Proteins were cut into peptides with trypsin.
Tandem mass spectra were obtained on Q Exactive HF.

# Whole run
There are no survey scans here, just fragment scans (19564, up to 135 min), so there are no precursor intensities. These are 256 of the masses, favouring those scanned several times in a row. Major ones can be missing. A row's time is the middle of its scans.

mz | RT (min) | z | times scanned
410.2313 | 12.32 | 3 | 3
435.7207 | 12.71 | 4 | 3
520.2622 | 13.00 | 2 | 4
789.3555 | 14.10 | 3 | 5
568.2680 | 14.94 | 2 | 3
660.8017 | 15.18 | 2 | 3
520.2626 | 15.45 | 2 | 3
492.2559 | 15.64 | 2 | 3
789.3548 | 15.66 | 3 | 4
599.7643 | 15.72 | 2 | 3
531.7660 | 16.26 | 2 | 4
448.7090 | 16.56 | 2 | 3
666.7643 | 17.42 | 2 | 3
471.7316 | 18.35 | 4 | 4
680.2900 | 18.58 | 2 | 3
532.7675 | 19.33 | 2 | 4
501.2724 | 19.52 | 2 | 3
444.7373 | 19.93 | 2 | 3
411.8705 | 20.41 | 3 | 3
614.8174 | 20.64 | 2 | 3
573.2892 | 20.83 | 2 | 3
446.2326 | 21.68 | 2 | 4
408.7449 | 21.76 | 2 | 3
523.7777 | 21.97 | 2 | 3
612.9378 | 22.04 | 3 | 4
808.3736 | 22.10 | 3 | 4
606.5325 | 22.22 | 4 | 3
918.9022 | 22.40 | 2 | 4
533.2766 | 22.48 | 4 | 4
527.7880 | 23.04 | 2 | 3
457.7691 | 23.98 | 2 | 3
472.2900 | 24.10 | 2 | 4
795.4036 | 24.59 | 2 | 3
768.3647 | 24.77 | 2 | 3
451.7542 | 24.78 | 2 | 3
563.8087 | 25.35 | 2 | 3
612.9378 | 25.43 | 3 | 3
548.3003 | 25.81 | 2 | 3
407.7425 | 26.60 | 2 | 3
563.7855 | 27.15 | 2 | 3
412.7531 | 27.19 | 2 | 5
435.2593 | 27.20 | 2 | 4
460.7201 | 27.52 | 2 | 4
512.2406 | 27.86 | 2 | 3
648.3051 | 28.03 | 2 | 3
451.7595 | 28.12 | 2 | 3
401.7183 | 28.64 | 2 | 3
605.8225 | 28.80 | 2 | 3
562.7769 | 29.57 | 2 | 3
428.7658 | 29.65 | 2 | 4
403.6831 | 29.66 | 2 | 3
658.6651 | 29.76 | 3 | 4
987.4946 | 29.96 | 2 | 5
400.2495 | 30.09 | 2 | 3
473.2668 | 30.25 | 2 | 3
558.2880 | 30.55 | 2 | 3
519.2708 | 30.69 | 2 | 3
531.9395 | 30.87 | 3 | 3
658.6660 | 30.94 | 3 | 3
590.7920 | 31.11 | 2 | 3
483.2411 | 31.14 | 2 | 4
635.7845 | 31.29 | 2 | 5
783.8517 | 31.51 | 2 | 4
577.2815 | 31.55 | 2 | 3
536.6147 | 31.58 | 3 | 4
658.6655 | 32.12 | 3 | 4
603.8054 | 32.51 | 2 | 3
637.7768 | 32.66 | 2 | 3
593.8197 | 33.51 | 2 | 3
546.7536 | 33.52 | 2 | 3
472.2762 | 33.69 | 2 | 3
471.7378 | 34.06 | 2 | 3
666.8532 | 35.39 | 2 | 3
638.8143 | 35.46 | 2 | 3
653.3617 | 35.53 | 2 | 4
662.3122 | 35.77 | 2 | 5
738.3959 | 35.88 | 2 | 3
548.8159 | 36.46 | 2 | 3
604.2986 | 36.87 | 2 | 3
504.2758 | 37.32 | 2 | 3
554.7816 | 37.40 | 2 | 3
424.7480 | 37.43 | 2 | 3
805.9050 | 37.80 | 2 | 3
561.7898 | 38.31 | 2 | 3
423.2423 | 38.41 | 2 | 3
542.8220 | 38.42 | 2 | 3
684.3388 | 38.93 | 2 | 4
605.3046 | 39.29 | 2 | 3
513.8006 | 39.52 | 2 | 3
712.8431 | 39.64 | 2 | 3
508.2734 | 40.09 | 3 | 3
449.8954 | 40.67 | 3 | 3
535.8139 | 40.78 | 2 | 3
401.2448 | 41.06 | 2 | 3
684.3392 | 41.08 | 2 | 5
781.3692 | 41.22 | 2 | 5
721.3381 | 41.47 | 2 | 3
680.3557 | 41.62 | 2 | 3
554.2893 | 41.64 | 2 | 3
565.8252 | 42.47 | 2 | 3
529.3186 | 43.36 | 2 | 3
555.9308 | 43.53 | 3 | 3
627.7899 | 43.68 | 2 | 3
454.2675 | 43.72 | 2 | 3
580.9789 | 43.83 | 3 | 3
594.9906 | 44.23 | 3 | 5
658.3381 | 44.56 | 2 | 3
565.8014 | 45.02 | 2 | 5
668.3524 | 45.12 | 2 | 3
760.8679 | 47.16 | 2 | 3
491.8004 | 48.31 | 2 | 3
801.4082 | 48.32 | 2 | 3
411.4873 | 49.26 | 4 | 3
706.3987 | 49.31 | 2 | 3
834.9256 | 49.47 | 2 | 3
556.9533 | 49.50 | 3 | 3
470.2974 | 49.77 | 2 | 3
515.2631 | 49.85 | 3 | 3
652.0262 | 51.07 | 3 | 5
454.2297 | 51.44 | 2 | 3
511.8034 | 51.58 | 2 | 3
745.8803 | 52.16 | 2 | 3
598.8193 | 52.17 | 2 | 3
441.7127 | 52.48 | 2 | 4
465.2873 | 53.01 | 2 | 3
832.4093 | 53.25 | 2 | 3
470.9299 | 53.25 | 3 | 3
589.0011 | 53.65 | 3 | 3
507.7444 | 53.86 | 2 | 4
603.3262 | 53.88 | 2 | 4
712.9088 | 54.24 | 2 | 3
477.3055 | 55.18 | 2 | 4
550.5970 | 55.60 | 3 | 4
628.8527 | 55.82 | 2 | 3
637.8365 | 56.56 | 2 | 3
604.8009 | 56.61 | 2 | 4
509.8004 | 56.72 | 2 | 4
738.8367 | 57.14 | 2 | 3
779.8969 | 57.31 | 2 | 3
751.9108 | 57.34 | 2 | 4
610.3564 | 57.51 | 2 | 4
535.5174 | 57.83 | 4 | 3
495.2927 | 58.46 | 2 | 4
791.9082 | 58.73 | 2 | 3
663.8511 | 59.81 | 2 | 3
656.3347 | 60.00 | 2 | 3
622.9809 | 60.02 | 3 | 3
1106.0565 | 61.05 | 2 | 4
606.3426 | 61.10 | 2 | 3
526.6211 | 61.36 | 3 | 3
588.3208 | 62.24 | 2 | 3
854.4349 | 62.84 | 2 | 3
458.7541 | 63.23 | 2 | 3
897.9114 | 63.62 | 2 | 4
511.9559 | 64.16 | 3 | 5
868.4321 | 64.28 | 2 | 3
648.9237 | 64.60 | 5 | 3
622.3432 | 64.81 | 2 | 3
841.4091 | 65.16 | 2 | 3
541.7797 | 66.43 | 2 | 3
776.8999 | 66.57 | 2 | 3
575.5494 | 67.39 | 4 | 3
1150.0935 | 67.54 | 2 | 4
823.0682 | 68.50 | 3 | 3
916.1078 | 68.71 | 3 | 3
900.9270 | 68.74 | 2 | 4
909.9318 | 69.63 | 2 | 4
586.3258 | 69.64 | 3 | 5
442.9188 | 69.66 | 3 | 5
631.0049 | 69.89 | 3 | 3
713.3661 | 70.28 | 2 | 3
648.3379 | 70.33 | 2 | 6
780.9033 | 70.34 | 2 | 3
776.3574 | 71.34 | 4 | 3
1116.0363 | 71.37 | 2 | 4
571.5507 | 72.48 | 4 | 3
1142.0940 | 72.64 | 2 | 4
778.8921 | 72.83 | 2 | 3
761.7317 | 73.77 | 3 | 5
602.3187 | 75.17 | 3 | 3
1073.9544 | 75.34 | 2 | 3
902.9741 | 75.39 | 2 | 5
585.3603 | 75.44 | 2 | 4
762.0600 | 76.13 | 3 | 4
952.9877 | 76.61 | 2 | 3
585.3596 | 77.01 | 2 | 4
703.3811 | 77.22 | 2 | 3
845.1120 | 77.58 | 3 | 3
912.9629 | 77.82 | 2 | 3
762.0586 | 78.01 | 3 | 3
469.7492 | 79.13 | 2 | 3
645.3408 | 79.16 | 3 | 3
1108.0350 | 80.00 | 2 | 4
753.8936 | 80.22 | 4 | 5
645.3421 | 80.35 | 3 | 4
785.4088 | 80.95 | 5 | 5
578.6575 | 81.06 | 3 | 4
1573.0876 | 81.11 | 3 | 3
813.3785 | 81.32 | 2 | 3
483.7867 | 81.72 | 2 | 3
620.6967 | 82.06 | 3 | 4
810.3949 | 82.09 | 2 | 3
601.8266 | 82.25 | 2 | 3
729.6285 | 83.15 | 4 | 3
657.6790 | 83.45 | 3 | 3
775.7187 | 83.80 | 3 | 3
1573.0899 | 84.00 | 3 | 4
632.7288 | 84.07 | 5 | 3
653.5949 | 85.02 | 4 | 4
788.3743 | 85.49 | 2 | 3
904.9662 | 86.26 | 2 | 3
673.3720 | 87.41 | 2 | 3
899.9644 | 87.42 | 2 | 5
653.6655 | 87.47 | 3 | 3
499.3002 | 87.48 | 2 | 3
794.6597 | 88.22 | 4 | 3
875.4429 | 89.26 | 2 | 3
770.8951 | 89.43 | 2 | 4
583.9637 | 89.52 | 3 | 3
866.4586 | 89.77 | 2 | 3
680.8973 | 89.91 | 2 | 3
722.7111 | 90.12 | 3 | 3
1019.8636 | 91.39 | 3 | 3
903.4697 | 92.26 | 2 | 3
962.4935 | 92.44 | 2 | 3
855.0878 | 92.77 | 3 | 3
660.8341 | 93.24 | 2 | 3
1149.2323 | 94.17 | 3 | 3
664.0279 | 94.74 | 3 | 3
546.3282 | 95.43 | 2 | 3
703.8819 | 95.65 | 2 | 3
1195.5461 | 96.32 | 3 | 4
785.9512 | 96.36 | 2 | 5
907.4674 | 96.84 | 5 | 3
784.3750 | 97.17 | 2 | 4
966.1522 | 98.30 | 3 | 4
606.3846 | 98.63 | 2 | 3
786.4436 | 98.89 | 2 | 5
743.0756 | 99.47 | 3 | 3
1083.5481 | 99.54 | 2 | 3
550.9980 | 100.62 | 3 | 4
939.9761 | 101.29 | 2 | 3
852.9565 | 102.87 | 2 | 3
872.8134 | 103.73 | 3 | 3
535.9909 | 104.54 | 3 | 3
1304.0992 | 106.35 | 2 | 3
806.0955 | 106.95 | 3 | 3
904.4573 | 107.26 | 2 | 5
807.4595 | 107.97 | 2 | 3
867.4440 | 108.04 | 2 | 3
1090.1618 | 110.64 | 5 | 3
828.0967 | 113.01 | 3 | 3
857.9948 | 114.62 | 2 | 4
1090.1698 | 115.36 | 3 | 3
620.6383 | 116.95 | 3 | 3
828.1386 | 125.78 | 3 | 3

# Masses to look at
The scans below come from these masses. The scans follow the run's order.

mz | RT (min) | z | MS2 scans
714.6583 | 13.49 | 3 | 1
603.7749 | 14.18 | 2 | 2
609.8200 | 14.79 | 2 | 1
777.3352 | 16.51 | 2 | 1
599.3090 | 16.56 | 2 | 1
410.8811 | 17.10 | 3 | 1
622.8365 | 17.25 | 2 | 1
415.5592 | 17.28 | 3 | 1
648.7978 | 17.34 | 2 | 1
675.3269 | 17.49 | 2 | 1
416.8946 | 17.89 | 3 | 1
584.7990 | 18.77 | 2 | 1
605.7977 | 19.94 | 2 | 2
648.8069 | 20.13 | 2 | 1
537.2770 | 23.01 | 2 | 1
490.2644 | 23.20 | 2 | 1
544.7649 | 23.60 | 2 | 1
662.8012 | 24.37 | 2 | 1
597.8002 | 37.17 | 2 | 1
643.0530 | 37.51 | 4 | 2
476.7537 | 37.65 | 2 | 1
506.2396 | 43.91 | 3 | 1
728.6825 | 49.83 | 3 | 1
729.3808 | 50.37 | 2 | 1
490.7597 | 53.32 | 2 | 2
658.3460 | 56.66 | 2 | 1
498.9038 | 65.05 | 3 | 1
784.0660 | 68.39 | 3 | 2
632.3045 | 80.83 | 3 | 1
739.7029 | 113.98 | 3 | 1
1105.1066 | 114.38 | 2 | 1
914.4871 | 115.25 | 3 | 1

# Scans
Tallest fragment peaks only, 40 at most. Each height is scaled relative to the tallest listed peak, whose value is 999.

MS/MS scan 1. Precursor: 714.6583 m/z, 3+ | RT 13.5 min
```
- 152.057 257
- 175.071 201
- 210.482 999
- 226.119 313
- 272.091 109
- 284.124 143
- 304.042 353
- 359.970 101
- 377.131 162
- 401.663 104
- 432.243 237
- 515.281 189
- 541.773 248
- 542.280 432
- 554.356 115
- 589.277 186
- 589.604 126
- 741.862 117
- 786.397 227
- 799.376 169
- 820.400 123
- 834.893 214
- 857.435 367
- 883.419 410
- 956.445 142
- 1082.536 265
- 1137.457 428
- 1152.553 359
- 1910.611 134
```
Sequence: SSDSPADGATTPVHGDSQPTSK - good, 90%
Peak labels: 883.42: y18++, 1152.55: y11, 432.24: y4, 834.89: y17++, 175.07: b2, 799.38: y16++, 377.13: b4, 284.12: int PAD, 956.45: y9, 741.86: y15++

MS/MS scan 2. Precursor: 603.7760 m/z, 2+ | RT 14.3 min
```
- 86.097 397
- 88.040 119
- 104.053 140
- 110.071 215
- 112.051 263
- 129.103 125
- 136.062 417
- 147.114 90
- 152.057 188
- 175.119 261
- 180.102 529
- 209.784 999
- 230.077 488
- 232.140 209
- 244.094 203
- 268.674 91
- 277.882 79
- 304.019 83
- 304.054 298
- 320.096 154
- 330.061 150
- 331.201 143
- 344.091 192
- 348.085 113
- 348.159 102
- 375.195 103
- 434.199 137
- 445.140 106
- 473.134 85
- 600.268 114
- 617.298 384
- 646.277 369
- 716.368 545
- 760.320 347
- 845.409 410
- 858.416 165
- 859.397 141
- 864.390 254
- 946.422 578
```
Sequence: IM[Oxidation]SVNPDSDGR - firm, 99%
Peak labels: 946.42: y9, 86.10: immonium L/I, 646.28: y6, 760.32: y7, 175.12: y1, 232.14: y2, 859.40: y8, 104.05: immonium M, 434.20: y4, 88.04: immonium D, 348.16: b3

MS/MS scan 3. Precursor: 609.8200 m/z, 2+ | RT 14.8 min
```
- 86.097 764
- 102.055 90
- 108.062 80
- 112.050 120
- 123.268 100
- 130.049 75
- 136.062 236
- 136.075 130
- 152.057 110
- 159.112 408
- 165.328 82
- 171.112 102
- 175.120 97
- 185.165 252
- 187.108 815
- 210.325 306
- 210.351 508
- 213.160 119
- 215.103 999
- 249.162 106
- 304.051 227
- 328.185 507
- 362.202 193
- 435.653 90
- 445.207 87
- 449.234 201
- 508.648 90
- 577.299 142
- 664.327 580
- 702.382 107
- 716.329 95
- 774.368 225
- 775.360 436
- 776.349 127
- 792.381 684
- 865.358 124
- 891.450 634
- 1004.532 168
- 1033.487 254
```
Sequence: DVIVQSQSGTGK - firm, 99%
Peak labels: 215.10: b2, 187.11: a2, 86.10: immonium L/I, 792.38: y8, 891.45: y9, 664.33: y7, 328.19: b3, 775.36: y8-NH3, 185.17: int VI-CO, 774.37: y8-H2O, 449.23: y5, 362.20: y4, 1004.53: y10, 213.16: int VI

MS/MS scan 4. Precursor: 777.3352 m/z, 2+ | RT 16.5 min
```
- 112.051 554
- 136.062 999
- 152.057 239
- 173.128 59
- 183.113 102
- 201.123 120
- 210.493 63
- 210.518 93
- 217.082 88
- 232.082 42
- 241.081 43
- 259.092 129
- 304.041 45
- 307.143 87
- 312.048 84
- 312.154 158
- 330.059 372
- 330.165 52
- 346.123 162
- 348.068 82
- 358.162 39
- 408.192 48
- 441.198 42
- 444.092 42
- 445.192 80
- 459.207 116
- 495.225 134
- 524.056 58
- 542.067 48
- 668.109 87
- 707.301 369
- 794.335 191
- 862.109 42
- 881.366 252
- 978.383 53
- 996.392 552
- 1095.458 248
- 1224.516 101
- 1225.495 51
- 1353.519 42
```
Sequence: LSEEVDSSPDSTC[Carbamidomethyl]K - firm, 99%
Peak labels: 996.39: y9, 707.30: y6, 881.37: y8, 1095.46: y10, 794.34: y7, 346.12: int SEE, 312.15: b3-H2O, 495.23: y4, 259.09: int EE, 201.12: b2, 459.21: b4, 183.11: b2-H2O, 217.08: int SE, 307.14: y2, 445.19: int SEEV, 173.13: a2, 978.38: y9-H2O, 330.17: b3, 408.19: y3, 241.08: int EE-H2O, 441.20: b4-H2O, 358.16: int EEV

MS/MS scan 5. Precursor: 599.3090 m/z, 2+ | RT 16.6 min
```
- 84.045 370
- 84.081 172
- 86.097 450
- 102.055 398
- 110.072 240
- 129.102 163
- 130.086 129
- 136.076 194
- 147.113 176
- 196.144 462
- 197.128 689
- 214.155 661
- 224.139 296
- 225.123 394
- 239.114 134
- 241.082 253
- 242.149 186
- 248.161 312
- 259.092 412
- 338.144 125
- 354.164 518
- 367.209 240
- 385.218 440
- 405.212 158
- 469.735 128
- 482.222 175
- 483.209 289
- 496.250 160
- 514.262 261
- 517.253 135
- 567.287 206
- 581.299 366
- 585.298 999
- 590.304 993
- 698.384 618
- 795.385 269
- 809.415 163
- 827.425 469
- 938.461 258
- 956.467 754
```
Sequence: QLEEIAEHTK - firm, 99%
Peak labels: 585.30: y5, 590.30: p-H2O++, 956.47: y8, 214.16: a2, 698.38: y6, 354.16: b3-NH3, 827.43: y7, 86.10: immonium L/I, 385.22: y3, 259.09: int EE, 102.06: immonium E, 225.12: b2-NH3, 84.05: immonium E-H2O, 248.16: y2, 224.14: b2-H2O, 483.21: b4-NH3, 795.39: b7-H2O, 514.26: y4, 938.46: y8-H2O, 241.08: int EE-H2O, 367.21: y3-H2O, 110.07: immonium H, 567.29: y5-H2O, 242.15: b2, 147.11: y1, 482.22: b4-H2O, 84.08: immonium K-NH3, 809.42: y7-H2O, 129.10: y1-H2O, 496.25: y4-H2O, 405.21: y7-H2O++, 517.25: b9-H2O++, 239.11: int HT, 130.09: y1-NH3, 469.74: y8-H2O++, 338.14: int AEH

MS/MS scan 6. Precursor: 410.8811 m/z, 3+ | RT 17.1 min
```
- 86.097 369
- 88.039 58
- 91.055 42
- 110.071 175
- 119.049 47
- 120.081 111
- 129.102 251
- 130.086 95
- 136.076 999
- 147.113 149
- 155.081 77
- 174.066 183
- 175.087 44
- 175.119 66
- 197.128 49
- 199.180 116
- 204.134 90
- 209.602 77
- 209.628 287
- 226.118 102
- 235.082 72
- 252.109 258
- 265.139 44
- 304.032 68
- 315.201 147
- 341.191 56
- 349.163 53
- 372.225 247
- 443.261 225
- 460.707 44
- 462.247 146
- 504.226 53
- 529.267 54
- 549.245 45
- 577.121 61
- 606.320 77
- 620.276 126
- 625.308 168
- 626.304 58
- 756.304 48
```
Sequence: NHPIYYAGPAK - firm, 99%
Peak labels: 136.08: immonium Y, 86.10: immonium L/I, 252.11: b2, 129.10: y1-H2O, 372.23: y4, 443.26: y5, 110.07: immonium H, 625.31: b5, 147.11: y1, 315.20: y3, 462.25: b4, 226.12: int AGP, 130.09: y1-NH3, 606.32: y6, 155.08: int GP, 235.08: b2-NH3, 349.16: b3, 175.09: b3++

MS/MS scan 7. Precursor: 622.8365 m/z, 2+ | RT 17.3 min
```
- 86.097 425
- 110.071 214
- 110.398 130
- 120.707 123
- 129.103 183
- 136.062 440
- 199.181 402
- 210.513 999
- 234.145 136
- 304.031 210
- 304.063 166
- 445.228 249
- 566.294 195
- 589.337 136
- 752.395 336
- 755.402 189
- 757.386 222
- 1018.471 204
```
Sequence: ILEHYVQQSK - firm, 99%
Peak labels: 86.10: immonium L/I, 199.18: a2, 752.40: y6, 445.23: y7++, 110.07: immonium H, 566.29: y9++, 755.40: b6, 129.10: y1-H2O, 589.34: y5, 234.15: y2

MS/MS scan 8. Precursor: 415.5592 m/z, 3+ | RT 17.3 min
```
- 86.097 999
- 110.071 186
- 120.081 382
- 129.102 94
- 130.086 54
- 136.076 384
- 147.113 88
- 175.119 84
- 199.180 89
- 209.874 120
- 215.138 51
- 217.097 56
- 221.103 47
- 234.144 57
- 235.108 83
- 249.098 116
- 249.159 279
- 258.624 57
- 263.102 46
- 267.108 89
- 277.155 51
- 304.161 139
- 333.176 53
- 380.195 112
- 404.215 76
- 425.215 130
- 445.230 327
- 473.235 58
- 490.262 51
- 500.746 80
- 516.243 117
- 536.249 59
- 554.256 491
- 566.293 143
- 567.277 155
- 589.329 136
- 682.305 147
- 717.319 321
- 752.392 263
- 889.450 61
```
The same neutral mass as scan 7, at another charge and at about the same time. Recurring here: that scan's y2, y5, y6, y7++ and y9++.
Sequence: ILEHYVQQSK - firm, 99%
Peak labels: 86.10: immonium L/I, 136.08: immonium Y, 445.23: y7++, 752.39: y6, 110.07: immonium H, 566.29: y9++, 589.33: y5, 249.10: int EH-H2O, 380.20: int LEH, 129.10: y1-H2O, 199.18: a2, 267.11: int EH, 147.11: y1, 500.75: y8-H2O++, 889.45: y7, 473.24: y4-NH3, 234.14: y2, 130.09: y1-NH3, 490.26: y4

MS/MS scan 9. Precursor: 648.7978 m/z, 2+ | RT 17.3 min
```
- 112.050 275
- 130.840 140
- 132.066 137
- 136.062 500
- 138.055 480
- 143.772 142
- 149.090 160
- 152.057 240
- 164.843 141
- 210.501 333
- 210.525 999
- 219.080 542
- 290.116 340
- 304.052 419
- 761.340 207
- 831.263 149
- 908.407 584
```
Sequence: AM[Oxidation]AVFDENQQK - good, 90%
Peak labels: 908.41: y7, 219.08: b2, 290.12: b3, 761.34: y6

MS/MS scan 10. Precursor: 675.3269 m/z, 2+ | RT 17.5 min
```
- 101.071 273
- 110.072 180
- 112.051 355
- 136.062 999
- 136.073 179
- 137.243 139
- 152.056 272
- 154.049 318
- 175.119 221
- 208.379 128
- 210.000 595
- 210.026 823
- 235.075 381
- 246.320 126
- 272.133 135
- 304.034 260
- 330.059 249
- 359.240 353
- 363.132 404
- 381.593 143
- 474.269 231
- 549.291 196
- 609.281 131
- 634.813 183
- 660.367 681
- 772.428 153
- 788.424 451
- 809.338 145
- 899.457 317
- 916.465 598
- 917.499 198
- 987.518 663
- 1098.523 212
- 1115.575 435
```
Sequence: SM[Oxidation]QAQQSVDLAR - firm, 99%
Peak labels: 660.37: y6, 987.52: y9, 788.42: y7, 1115.58: y10, 363.13: b3, 235.08: b2, 359.24: y3, 899.46: y8-NH3, 101.07: immonium Q, 474.27: y4, 175.12: y1, 549.29: y10-H2O++

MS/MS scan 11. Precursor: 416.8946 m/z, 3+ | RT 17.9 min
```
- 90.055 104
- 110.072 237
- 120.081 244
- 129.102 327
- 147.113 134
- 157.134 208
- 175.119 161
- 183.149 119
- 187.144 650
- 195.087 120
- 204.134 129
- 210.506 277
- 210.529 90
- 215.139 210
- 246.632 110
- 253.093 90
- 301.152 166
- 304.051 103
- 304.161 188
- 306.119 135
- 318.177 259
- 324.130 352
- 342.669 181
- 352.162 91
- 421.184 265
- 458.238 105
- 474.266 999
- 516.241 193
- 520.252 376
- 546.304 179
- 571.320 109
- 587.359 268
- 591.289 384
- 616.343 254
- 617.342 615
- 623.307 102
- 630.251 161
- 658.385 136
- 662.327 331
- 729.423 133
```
Sequence: HGEPVAAIGVNGK - firm, 99%
Peak labels: 474.27: y5, 591.29: b6, 520.25: b5, 324.13: b3, 662.33: b7, 129.10: y1-H2O, 421.18: b4, 318.18: y3, 110.07: immonium H, 301.15: y3-NH3, 658.39: y7, 306.12: b3-H2O, 147.11: y1, 729.42: y8, 204.13: y2, 195.09: b2

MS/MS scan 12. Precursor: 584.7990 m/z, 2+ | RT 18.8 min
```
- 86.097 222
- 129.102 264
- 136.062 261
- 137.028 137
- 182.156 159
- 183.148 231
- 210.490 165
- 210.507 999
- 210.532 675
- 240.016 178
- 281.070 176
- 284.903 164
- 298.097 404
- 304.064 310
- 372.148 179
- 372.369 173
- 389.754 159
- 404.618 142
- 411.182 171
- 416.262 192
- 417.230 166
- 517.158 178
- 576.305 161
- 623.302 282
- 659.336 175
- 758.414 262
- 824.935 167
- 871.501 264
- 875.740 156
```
Sequence: C[Carbamidomethyl]HLVQDLQR - firm, 99%
Peak labels: 298.10: b2, 871.50: y7, 758.41: y6, 86.10: immonium L/I, 416.26: y3, 411.18: b3

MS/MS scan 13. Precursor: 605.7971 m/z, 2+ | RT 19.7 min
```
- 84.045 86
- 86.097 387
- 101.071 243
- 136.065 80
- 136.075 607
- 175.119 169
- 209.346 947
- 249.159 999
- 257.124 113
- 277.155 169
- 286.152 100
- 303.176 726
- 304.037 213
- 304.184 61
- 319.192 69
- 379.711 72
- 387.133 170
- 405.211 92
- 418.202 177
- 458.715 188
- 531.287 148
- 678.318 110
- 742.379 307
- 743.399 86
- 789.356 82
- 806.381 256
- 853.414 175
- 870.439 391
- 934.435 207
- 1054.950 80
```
Sequence: YIQQM[Oxidation]LDQR - firm, 99%
Peak labels: 249.16: a2, 303.18: y2, 136.08: immonium Y, 870.44: y7-CH4SO, 86.10: immonium L/I, 742.38: y6-CH4SO, 806.38: y6, 101.07: immonium Q, 934.44: y7, 458.72: y7-H2O++, 418.20: y3, 175.12: y1, 277.16: b2, 531.29: y4, 257.12: int QQ, 678.32: y5, 286.15: y2-NH3, 405.21: b3, 84.05: immonium Q-NH3, 789.36: y6-NH3

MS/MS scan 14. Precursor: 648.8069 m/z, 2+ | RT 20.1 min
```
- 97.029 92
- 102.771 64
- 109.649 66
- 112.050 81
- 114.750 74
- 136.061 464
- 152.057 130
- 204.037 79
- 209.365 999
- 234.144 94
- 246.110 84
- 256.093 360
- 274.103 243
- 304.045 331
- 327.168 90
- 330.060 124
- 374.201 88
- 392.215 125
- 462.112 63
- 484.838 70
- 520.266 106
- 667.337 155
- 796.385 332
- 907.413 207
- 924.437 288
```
Sequence: DGTVQEFQGTSK - firm, 99%
Peak labels: 256.09: b3-H2O, 796.39: y7, 924.44: y8, 274.10: b3, 907.41: y8-NH3, 667.34: y6, 392.22: y4, 520.27: y5, 234.14: y2, 374.20: y4-H2O, 246.11: a3

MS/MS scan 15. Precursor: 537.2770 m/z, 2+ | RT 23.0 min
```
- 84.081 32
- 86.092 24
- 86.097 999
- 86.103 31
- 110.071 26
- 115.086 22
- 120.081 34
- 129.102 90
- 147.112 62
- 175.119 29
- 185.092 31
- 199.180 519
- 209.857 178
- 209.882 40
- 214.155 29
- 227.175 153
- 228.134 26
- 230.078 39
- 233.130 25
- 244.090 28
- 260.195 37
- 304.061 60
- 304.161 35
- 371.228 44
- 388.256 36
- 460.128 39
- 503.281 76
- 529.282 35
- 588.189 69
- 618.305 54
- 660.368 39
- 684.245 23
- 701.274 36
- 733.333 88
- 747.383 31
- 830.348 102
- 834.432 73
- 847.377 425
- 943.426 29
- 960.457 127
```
Sequence: ILNDDDQLK - firm, 99%
Peak labels: 86.10: immonium L/I, 199.18: a2, 847.38: y7, 227.18: b2, 960.46: y8, 830.35: y7-NH3, 129.10: y1-H2O, 733.33: y6, 503.28: y4, 147.11: y1, 618.31: y5, 371.23: y3-NH3, 460.13: int NDDD, 230.08: int ND, 260.20: y2, 388.26: y3, 84.08: immonium K-NH3, 943.43: y8-NH3, 244.09: int DQ, 228.13: int LN

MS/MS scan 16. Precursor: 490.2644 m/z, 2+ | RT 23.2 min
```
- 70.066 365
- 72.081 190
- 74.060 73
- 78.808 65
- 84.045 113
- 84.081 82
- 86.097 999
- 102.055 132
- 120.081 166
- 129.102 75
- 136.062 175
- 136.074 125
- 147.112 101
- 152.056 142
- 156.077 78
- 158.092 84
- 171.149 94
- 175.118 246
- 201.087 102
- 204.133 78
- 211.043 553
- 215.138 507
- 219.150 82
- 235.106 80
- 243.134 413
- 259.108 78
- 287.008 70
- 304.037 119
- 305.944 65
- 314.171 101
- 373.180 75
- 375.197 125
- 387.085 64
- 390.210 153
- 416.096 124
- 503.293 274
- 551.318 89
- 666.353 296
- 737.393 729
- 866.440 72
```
Sequence: LEAYISQR - firm, 99%
Peak labels: 86.10: immonium L/I, 737.39: y6, 215.14: a2, 243.13: b2, 666.35: y5, 503.29: y4, 175.12: y1, 390.21: y3, 102.06: immonium E, 136.07: immonium Y, 84.05: immonium E-H2O, 201.09: int EA, 314.17: b3, 158.09: y1-NH3, 235.11: int AY, 373.18: y3-NH3, 866.44: y7

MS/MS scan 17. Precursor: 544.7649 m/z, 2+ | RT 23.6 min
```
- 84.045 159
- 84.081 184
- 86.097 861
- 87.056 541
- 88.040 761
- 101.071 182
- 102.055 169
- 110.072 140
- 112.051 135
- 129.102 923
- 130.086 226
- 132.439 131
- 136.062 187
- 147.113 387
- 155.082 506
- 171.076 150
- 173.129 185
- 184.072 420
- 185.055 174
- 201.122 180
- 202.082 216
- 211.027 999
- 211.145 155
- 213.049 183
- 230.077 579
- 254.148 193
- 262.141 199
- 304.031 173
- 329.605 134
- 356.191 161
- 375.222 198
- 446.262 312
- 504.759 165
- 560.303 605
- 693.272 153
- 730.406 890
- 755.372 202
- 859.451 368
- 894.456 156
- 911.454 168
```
Sequence: NDEGINALDK - firm, 99%
Peak labels: 129.10: y1-H2O, 730.41: y7, 86.10: immonium L/I, 88.04: immonium D, 560.30: y5, 230.08: b2, 87.06: a1, 147.11: y1, 859.45: y8, 446.26: y4, 130.09: y1-NH3, 202.08: a2, 262.14: y2, 375.22: y3, 84.08: immonium K-NH3, 213.05: b2-NH3, 102.06: immonium E, 356.19: int GINA, 84.05: immonium E-H2O

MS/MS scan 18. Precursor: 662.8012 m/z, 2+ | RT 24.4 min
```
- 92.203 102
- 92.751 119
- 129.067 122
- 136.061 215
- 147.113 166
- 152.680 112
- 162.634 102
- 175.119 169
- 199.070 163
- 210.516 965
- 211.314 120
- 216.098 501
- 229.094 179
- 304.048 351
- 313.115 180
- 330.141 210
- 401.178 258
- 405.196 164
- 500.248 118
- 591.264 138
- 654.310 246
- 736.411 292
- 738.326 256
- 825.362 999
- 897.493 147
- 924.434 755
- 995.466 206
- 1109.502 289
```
Sequence: TNNAVSFADEEK - firm, 99%
Peak labels: 825.36: y7, 924.43: y8, 216.10: b2, 1109.50: y10, 401.18: b4, 738.33: y6, 330.14: b3, 995.47: y9, 313.12: b3-NH3, 229.09: int NN, 147.11: y1, 405.20: y3, 199.07: b2-NH3, 591.26: y5, 500.25: b5

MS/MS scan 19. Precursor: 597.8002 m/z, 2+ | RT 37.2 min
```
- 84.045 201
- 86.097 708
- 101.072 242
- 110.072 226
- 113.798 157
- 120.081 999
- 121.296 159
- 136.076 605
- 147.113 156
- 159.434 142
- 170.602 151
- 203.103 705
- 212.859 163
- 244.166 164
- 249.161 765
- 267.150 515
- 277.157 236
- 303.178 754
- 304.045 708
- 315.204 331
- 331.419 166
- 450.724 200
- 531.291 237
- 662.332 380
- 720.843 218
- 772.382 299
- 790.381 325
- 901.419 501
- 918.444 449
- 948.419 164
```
Compared with scan 13, the neutral mass is about 15.99 Da lighter. Recurring here: scan 13's b2, y2 and y4. Shifted by that mass: scan 13's y5 to 662.33, y6 to 790.38, y7 to 918.44.
Sequence: YIQQMLDQR - firm, 99%
Peak labels: 249.16: a2, 303.18: y2, 86.10: immonium L/I, 136.08: immonium Y, 901.42: y7-NH3, 918.44: y7, 662.33: y5, 790.38: y6, 772.38: y6-H2O, 101.07: immonium Q, 531.29: y4, 277.16: b2, 84.05: immonium Q-NH3, 450.72: y7-H2O++

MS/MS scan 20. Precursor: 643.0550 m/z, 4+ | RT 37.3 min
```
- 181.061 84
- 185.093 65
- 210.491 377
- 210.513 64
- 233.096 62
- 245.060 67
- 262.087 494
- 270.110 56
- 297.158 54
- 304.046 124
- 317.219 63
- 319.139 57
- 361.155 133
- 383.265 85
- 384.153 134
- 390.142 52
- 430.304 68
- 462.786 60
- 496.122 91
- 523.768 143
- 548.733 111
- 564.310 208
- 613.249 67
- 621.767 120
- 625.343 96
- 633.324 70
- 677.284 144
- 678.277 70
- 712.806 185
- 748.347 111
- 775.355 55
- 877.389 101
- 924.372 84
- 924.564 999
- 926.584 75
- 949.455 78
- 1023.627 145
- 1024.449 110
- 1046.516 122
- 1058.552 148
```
Sequence: SVEMHHEVM[Oxidation]EQAVPGDNVGFNVK - fair, 70%; else SVEM[Oxidation]HHEVMEQAVPGDNVGFNVK - speculative, 20%
Positional isomers that this scan does not fully resolve.
Peak labels (first sequence): 564.31: y5, 712.81: b12++, 677.28: b11++, 523.77: y10++, 384.15: int PGDN, 361.16: b6++, 1046.52: y10, 548.73: b9++, 949.46: y9, 613.25: b10++, 319.14: int GFN, 270.11: int PGD, 775.36: b21+++

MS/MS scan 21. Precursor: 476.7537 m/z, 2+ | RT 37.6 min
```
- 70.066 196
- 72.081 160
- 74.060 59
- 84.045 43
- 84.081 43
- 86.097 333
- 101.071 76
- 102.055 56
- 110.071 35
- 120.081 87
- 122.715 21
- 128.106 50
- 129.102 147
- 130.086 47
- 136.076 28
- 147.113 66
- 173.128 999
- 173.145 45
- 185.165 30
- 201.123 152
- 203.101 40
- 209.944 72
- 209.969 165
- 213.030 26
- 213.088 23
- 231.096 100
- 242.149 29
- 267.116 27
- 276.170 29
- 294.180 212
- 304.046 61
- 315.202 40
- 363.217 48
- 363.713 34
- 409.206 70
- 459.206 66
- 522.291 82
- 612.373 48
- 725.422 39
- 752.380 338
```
Sequence: TVTELDFK - firm, 99%
Peak labels: 173.13: a2, 752.38: y6, 86.10: immonium L/I, 294.18: y2, 72.08: immonium V, 201.12: b2, 129.10: y1-H2O, 231.10: int TE, 120.08: immonium F, 522.29: y4, 409.21: y3, 459.21: int TELD, 147.11: y1, 74.06: a1, 102.06: immonium E, 130.09: y1-NH3, 84.08: immonium K-NH3, 84.05: immonium E-H2O, 203.10: int TE-CO, 276.17: y2-H2O, 213.09: int TE-H2O

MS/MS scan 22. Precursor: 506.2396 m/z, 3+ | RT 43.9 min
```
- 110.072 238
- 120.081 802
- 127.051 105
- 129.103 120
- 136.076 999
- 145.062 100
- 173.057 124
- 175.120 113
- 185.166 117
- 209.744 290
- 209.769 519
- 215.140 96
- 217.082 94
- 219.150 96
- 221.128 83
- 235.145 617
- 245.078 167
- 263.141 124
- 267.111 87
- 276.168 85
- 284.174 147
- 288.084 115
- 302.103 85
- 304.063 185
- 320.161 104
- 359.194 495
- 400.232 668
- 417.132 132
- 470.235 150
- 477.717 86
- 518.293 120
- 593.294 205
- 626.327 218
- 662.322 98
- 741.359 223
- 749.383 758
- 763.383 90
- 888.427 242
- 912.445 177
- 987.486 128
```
Sequence: DGDEIVFDGVGEHK - good, 90%
Peak labels: 120.08: immonium F, 888.43: y8, 110.07: immonium H, 741.36: y7, 626.33: y6, 470.24: y4, 284.17: y2, 417.13: b4, 987.49: y9, 173.06: b2, 129.10: y1-H2O, 288.08: b3, 145.06: a2

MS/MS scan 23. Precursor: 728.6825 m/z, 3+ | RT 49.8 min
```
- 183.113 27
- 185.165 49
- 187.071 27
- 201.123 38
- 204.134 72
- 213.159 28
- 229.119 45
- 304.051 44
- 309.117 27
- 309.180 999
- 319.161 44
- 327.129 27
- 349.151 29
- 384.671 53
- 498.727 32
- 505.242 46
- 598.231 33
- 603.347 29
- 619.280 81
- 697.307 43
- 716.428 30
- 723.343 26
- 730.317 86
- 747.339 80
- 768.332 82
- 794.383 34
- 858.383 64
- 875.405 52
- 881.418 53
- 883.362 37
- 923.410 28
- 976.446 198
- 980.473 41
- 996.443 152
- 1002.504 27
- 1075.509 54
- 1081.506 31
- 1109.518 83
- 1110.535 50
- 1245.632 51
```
Sequence: IDPM[Oxidation]THDVALVTQQNWDGK - firm, 99%
Peak labels: 976.45: y8, 996.44: b9, 730.32: y6-NH3, 1109.52: b10, 619.28: y5, 747.34: y6, 204.13: y2, 858.38: y7-NH3, 1075.51: y9, 875.41: y7, 505.24: y4, 229.12: b2, 319.16: y3, 201.12: a2, 598.23: int PM[Oxidation]THD, 498.73: b9++

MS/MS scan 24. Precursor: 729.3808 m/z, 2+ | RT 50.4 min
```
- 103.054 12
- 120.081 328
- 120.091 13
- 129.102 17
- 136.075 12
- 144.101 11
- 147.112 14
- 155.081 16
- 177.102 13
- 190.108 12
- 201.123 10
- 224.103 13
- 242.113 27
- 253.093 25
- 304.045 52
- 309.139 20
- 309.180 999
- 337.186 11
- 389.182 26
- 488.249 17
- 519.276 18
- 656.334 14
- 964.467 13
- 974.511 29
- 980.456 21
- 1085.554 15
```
Sequence: unknown

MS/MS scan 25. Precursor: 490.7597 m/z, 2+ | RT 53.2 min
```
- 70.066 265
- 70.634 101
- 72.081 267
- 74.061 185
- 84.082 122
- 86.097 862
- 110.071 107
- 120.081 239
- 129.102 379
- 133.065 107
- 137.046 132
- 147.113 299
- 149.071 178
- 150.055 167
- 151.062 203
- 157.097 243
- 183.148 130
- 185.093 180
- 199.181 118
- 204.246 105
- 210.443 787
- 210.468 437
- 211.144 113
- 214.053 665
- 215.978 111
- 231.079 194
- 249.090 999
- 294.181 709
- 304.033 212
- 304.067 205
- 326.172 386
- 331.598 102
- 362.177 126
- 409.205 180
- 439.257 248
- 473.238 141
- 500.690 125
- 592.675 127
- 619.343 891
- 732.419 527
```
Sequence: TM[Oxidation]LPLDFK - firm, 99%
Peak labels: 249.09: b2, 619.34: y5, 86.10: immonium L/I, 294.18: y2, 326.17: int PLD, 129.10: y1-H2O, 147.11: y1, 70.07: immonium P, 439.26: int LPLD, 120.08: immonium F, 231.08: b2-H2O, 74.06: a1, 409.21: y3, 185.09: b2-CH4SO, 473.24: int PLDF, 183.15: int LP-CO, 362.18: b3, 84.08: immonium K-NH3, 211.14: int LP

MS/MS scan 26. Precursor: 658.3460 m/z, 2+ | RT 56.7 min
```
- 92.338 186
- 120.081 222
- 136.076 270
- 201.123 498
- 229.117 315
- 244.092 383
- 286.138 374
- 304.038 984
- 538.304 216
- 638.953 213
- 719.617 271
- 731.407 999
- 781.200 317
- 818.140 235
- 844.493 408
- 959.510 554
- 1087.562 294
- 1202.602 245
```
Sequence: LDGADLSQLEVR - firm, 99%
Peak labels: 731.41: y6, 959.51: y8, 201.12: a2, 844.49: y7, 244.09: int DGA, 286.14: b3, 229.12: b2, 1087.56: y10, 1202.60: y11

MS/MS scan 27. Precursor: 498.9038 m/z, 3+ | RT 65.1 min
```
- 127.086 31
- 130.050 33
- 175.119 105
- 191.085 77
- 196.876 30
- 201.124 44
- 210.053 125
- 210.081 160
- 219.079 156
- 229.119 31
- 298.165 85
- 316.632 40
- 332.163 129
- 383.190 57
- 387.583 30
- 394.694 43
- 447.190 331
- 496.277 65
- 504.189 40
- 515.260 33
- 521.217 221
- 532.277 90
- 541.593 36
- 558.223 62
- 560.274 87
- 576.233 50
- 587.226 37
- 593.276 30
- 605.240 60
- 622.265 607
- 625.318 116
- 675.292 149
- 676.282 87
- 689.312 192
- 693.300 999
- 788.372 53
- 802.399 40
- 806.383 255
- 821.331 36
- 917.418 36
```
Sequence: no reliable match

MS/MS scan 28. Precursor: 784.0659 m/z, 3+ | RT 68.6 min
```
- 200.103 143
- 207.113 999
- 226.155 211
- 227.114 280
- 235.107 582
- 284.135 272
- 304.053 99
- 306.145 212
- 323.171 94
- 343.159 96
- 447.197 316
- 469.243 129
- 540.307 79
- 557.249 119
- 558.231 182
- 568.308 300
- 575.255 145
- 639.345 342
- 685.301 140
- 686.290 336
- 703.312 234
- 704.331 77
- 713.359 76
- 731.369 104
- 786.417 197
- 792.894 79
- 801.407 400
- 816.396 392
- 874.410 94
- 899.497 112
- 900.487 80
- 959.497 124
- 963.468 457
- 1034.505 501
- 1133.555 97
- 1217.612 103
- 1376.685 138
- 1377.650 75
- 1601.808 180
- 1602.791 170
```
Sequence: SFAQTTLPKDQVAFLQQYGHA - firm, 99%
Peak labels: 207.11: a2, 235.11: b2, 1034.51: y9, 963.47: y8, 801.41: y14++, 816.40: y7, 639.35: int PKDQVA, 686.29: y6-NH3, 447.20: y4, 568.31: int PKDQV, 227.11: y2, 284.14: y3, 703.31: y6, 306.15: b3, 226.16: int PK, 558.23: y5-NH3, 1601.81: y14, 575.26: y5, 200.10: int AQ, 469.24: int PKDQ, 731.37: b7-H2O, 1217.61: b11, 343.16: int DQV, 792.89: y14-NH3++

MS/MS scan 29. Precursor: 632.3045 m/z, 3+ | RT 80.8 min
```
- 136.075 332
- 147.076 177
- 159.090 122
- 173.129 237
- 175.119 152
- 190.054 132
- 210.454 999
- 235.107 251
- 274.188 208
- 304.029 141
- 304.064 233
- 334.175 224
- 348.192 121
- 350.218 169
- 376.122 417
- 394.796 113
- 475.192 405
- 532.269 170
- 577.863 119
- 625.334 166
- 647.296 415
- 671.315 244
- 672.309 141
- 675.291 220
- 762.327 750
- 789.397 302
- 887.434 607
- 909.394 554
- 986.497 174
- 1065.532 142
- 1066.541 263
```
Sequence: LVHFGAFDVFDDEEVR - firm, 99%
Peak labels: 762.33: y6, 887.43: b8, 909.39: y7, 647.30: y5, 671.32: y11++, 274.19: y2, 986.50: b9, 532.27: y4, 350.22: b3, 625.33: b6, 175.12: y1

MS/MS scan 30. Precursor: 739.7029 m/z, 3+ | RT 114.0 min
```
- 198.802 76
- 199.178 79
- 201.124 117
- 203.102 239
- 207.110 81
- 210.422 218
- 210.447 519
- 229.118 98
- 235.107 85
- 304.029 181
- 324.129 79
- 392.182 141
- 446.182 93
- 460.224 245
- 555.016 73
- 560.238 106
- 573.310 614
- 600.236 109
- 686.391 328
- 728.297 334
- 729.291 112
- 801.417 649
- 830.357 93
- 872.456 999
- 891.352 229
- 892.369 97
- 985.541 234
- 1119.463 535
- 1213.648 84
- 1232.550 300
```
Sequence: GHEEFQYLDLIADIINNGR - firm, 99%
Peak labels: 872.46: y8, 801.42: y7, 573.31: y5, 1119.46: b9, 728.30: b6, 686.39: y6, 1232.55: b10, 460.22: y4, 985.54: y9, 891.35: b7, 392.18: int YLD, 201.12: int LD-CO, 600.24: b5, 560.24: b9++, 229.12: int LD, 446.18: b7++, 1213.65: y11, 324.13: b3

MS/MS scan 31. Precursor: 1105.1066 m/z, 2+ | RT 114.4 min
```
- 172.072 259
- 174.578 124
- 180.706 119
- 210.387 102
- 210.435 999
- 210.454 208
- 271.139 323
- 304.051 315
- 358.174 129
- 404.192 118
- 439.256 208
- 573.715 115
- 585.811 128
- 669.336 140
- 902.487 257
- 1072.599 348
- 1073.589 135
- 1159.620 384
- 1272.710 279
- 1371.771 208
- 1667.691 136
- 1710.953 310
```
Sequence: GNVIDPLEVISGISLQDLQAK - good, 90%
Peak labels: 1159.62: y11, 1072.60: y10, 271.14: b3, 1710.95: y16, 1272.71: y12, 172.07: b2, 902.49: y8, 1371.77: y13, 439.26: int IDPL

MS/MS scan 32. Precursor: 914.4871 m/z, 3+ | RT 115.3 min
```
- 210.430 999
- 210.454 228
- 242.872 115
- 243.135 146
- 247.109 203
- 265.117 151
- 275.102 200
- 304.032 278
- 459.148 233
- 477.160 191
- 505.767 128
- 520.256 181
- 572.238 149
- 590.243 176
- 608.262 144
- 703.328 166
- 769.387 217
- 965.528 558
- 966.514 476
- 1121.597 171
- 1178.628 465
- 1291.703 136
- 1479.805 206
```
Sequence: EYDSLLLLDTVTSLGGVPVHIDAWK - good, 90%
Peak labels: 965.53: y8, 1178.63: y11, 769.39: y6, 1479.81: y14, 275.10: b2-H2O, 477.16: b4-H2O, 590.24: b5-H2O, 1121.60: y10, 703.33: b6-H2O, 265.12: a2, 608.26: b5, 1291.70: y12

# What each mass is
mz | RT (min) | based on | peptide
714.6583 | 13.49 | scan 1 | SSDSPADGATTPVHGDSQPTSK
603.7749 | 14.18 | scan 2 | IM[Oxidation]SVNPDSDGR
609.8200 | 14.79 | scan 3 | DVIVQSQSGTGK
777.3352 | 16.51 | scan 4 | LSEEVDSSPDSTC[Carbamidomethyl]K
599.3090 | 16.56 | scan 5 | QLEEIAEHTK
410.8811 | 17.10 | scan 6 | NHPIYYAGPAK
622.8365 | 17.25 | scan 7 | ILEHYVQQSK
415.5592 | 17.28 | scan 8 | ILEHYVQQSK
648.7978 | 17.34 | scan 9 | AM[Oxidation]AVFDENQQK
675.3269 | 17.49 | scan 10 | SM[Oxidation]QAQQSVDLAR
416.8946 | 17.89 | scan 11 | HGEPVAAIGVNGK
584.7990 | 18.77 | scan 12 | C[Carbamidomethyl]HLVQDLQR
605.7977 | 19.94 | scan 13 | YIQQM[Oxidation]LDQR
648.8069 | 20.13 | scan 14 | DGTVQEFQGTSK
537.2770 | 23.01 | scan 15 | ILNDDDQLK
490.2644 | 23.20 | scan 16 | LEAYISQR
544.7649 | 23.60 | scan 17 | NDEGINALDK
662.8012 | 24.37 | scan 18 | TNNAVSFADEEK
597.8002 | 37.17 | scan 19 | YIQQMLDQR
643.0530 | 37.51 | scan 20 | SVEMHHEVM[Oxidation]EQAVPGDNVGFNVK (site uncertain)
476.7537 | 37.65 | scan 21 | TVTELDFK
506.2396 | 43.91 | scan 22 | DGDEIVFDGVGEHK
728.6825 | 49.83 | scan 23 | IDPM[Oxidation]THDVALVTQQNWDGK
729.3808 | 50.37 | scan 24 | not assigned
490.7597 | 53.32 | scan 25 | TM[Oxidation]LPLDFK
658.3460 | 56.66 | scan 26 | LDGADLSQLEVR
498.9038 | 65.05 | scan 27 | not assigned
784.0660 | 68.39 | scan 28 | SFAQTTLPKDQVAFLQQYGHA
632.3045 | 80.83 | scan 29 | LVHFGAFDVFDDEEVR
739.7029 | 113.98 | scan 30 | GHEEFQYLDLIADIINNGR
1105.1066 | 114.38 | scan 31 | GNVIDPLEVISGISLQDLQAK
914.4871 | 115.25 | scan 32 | EYDSLLLLDTVTSLGGVPVHIDAWK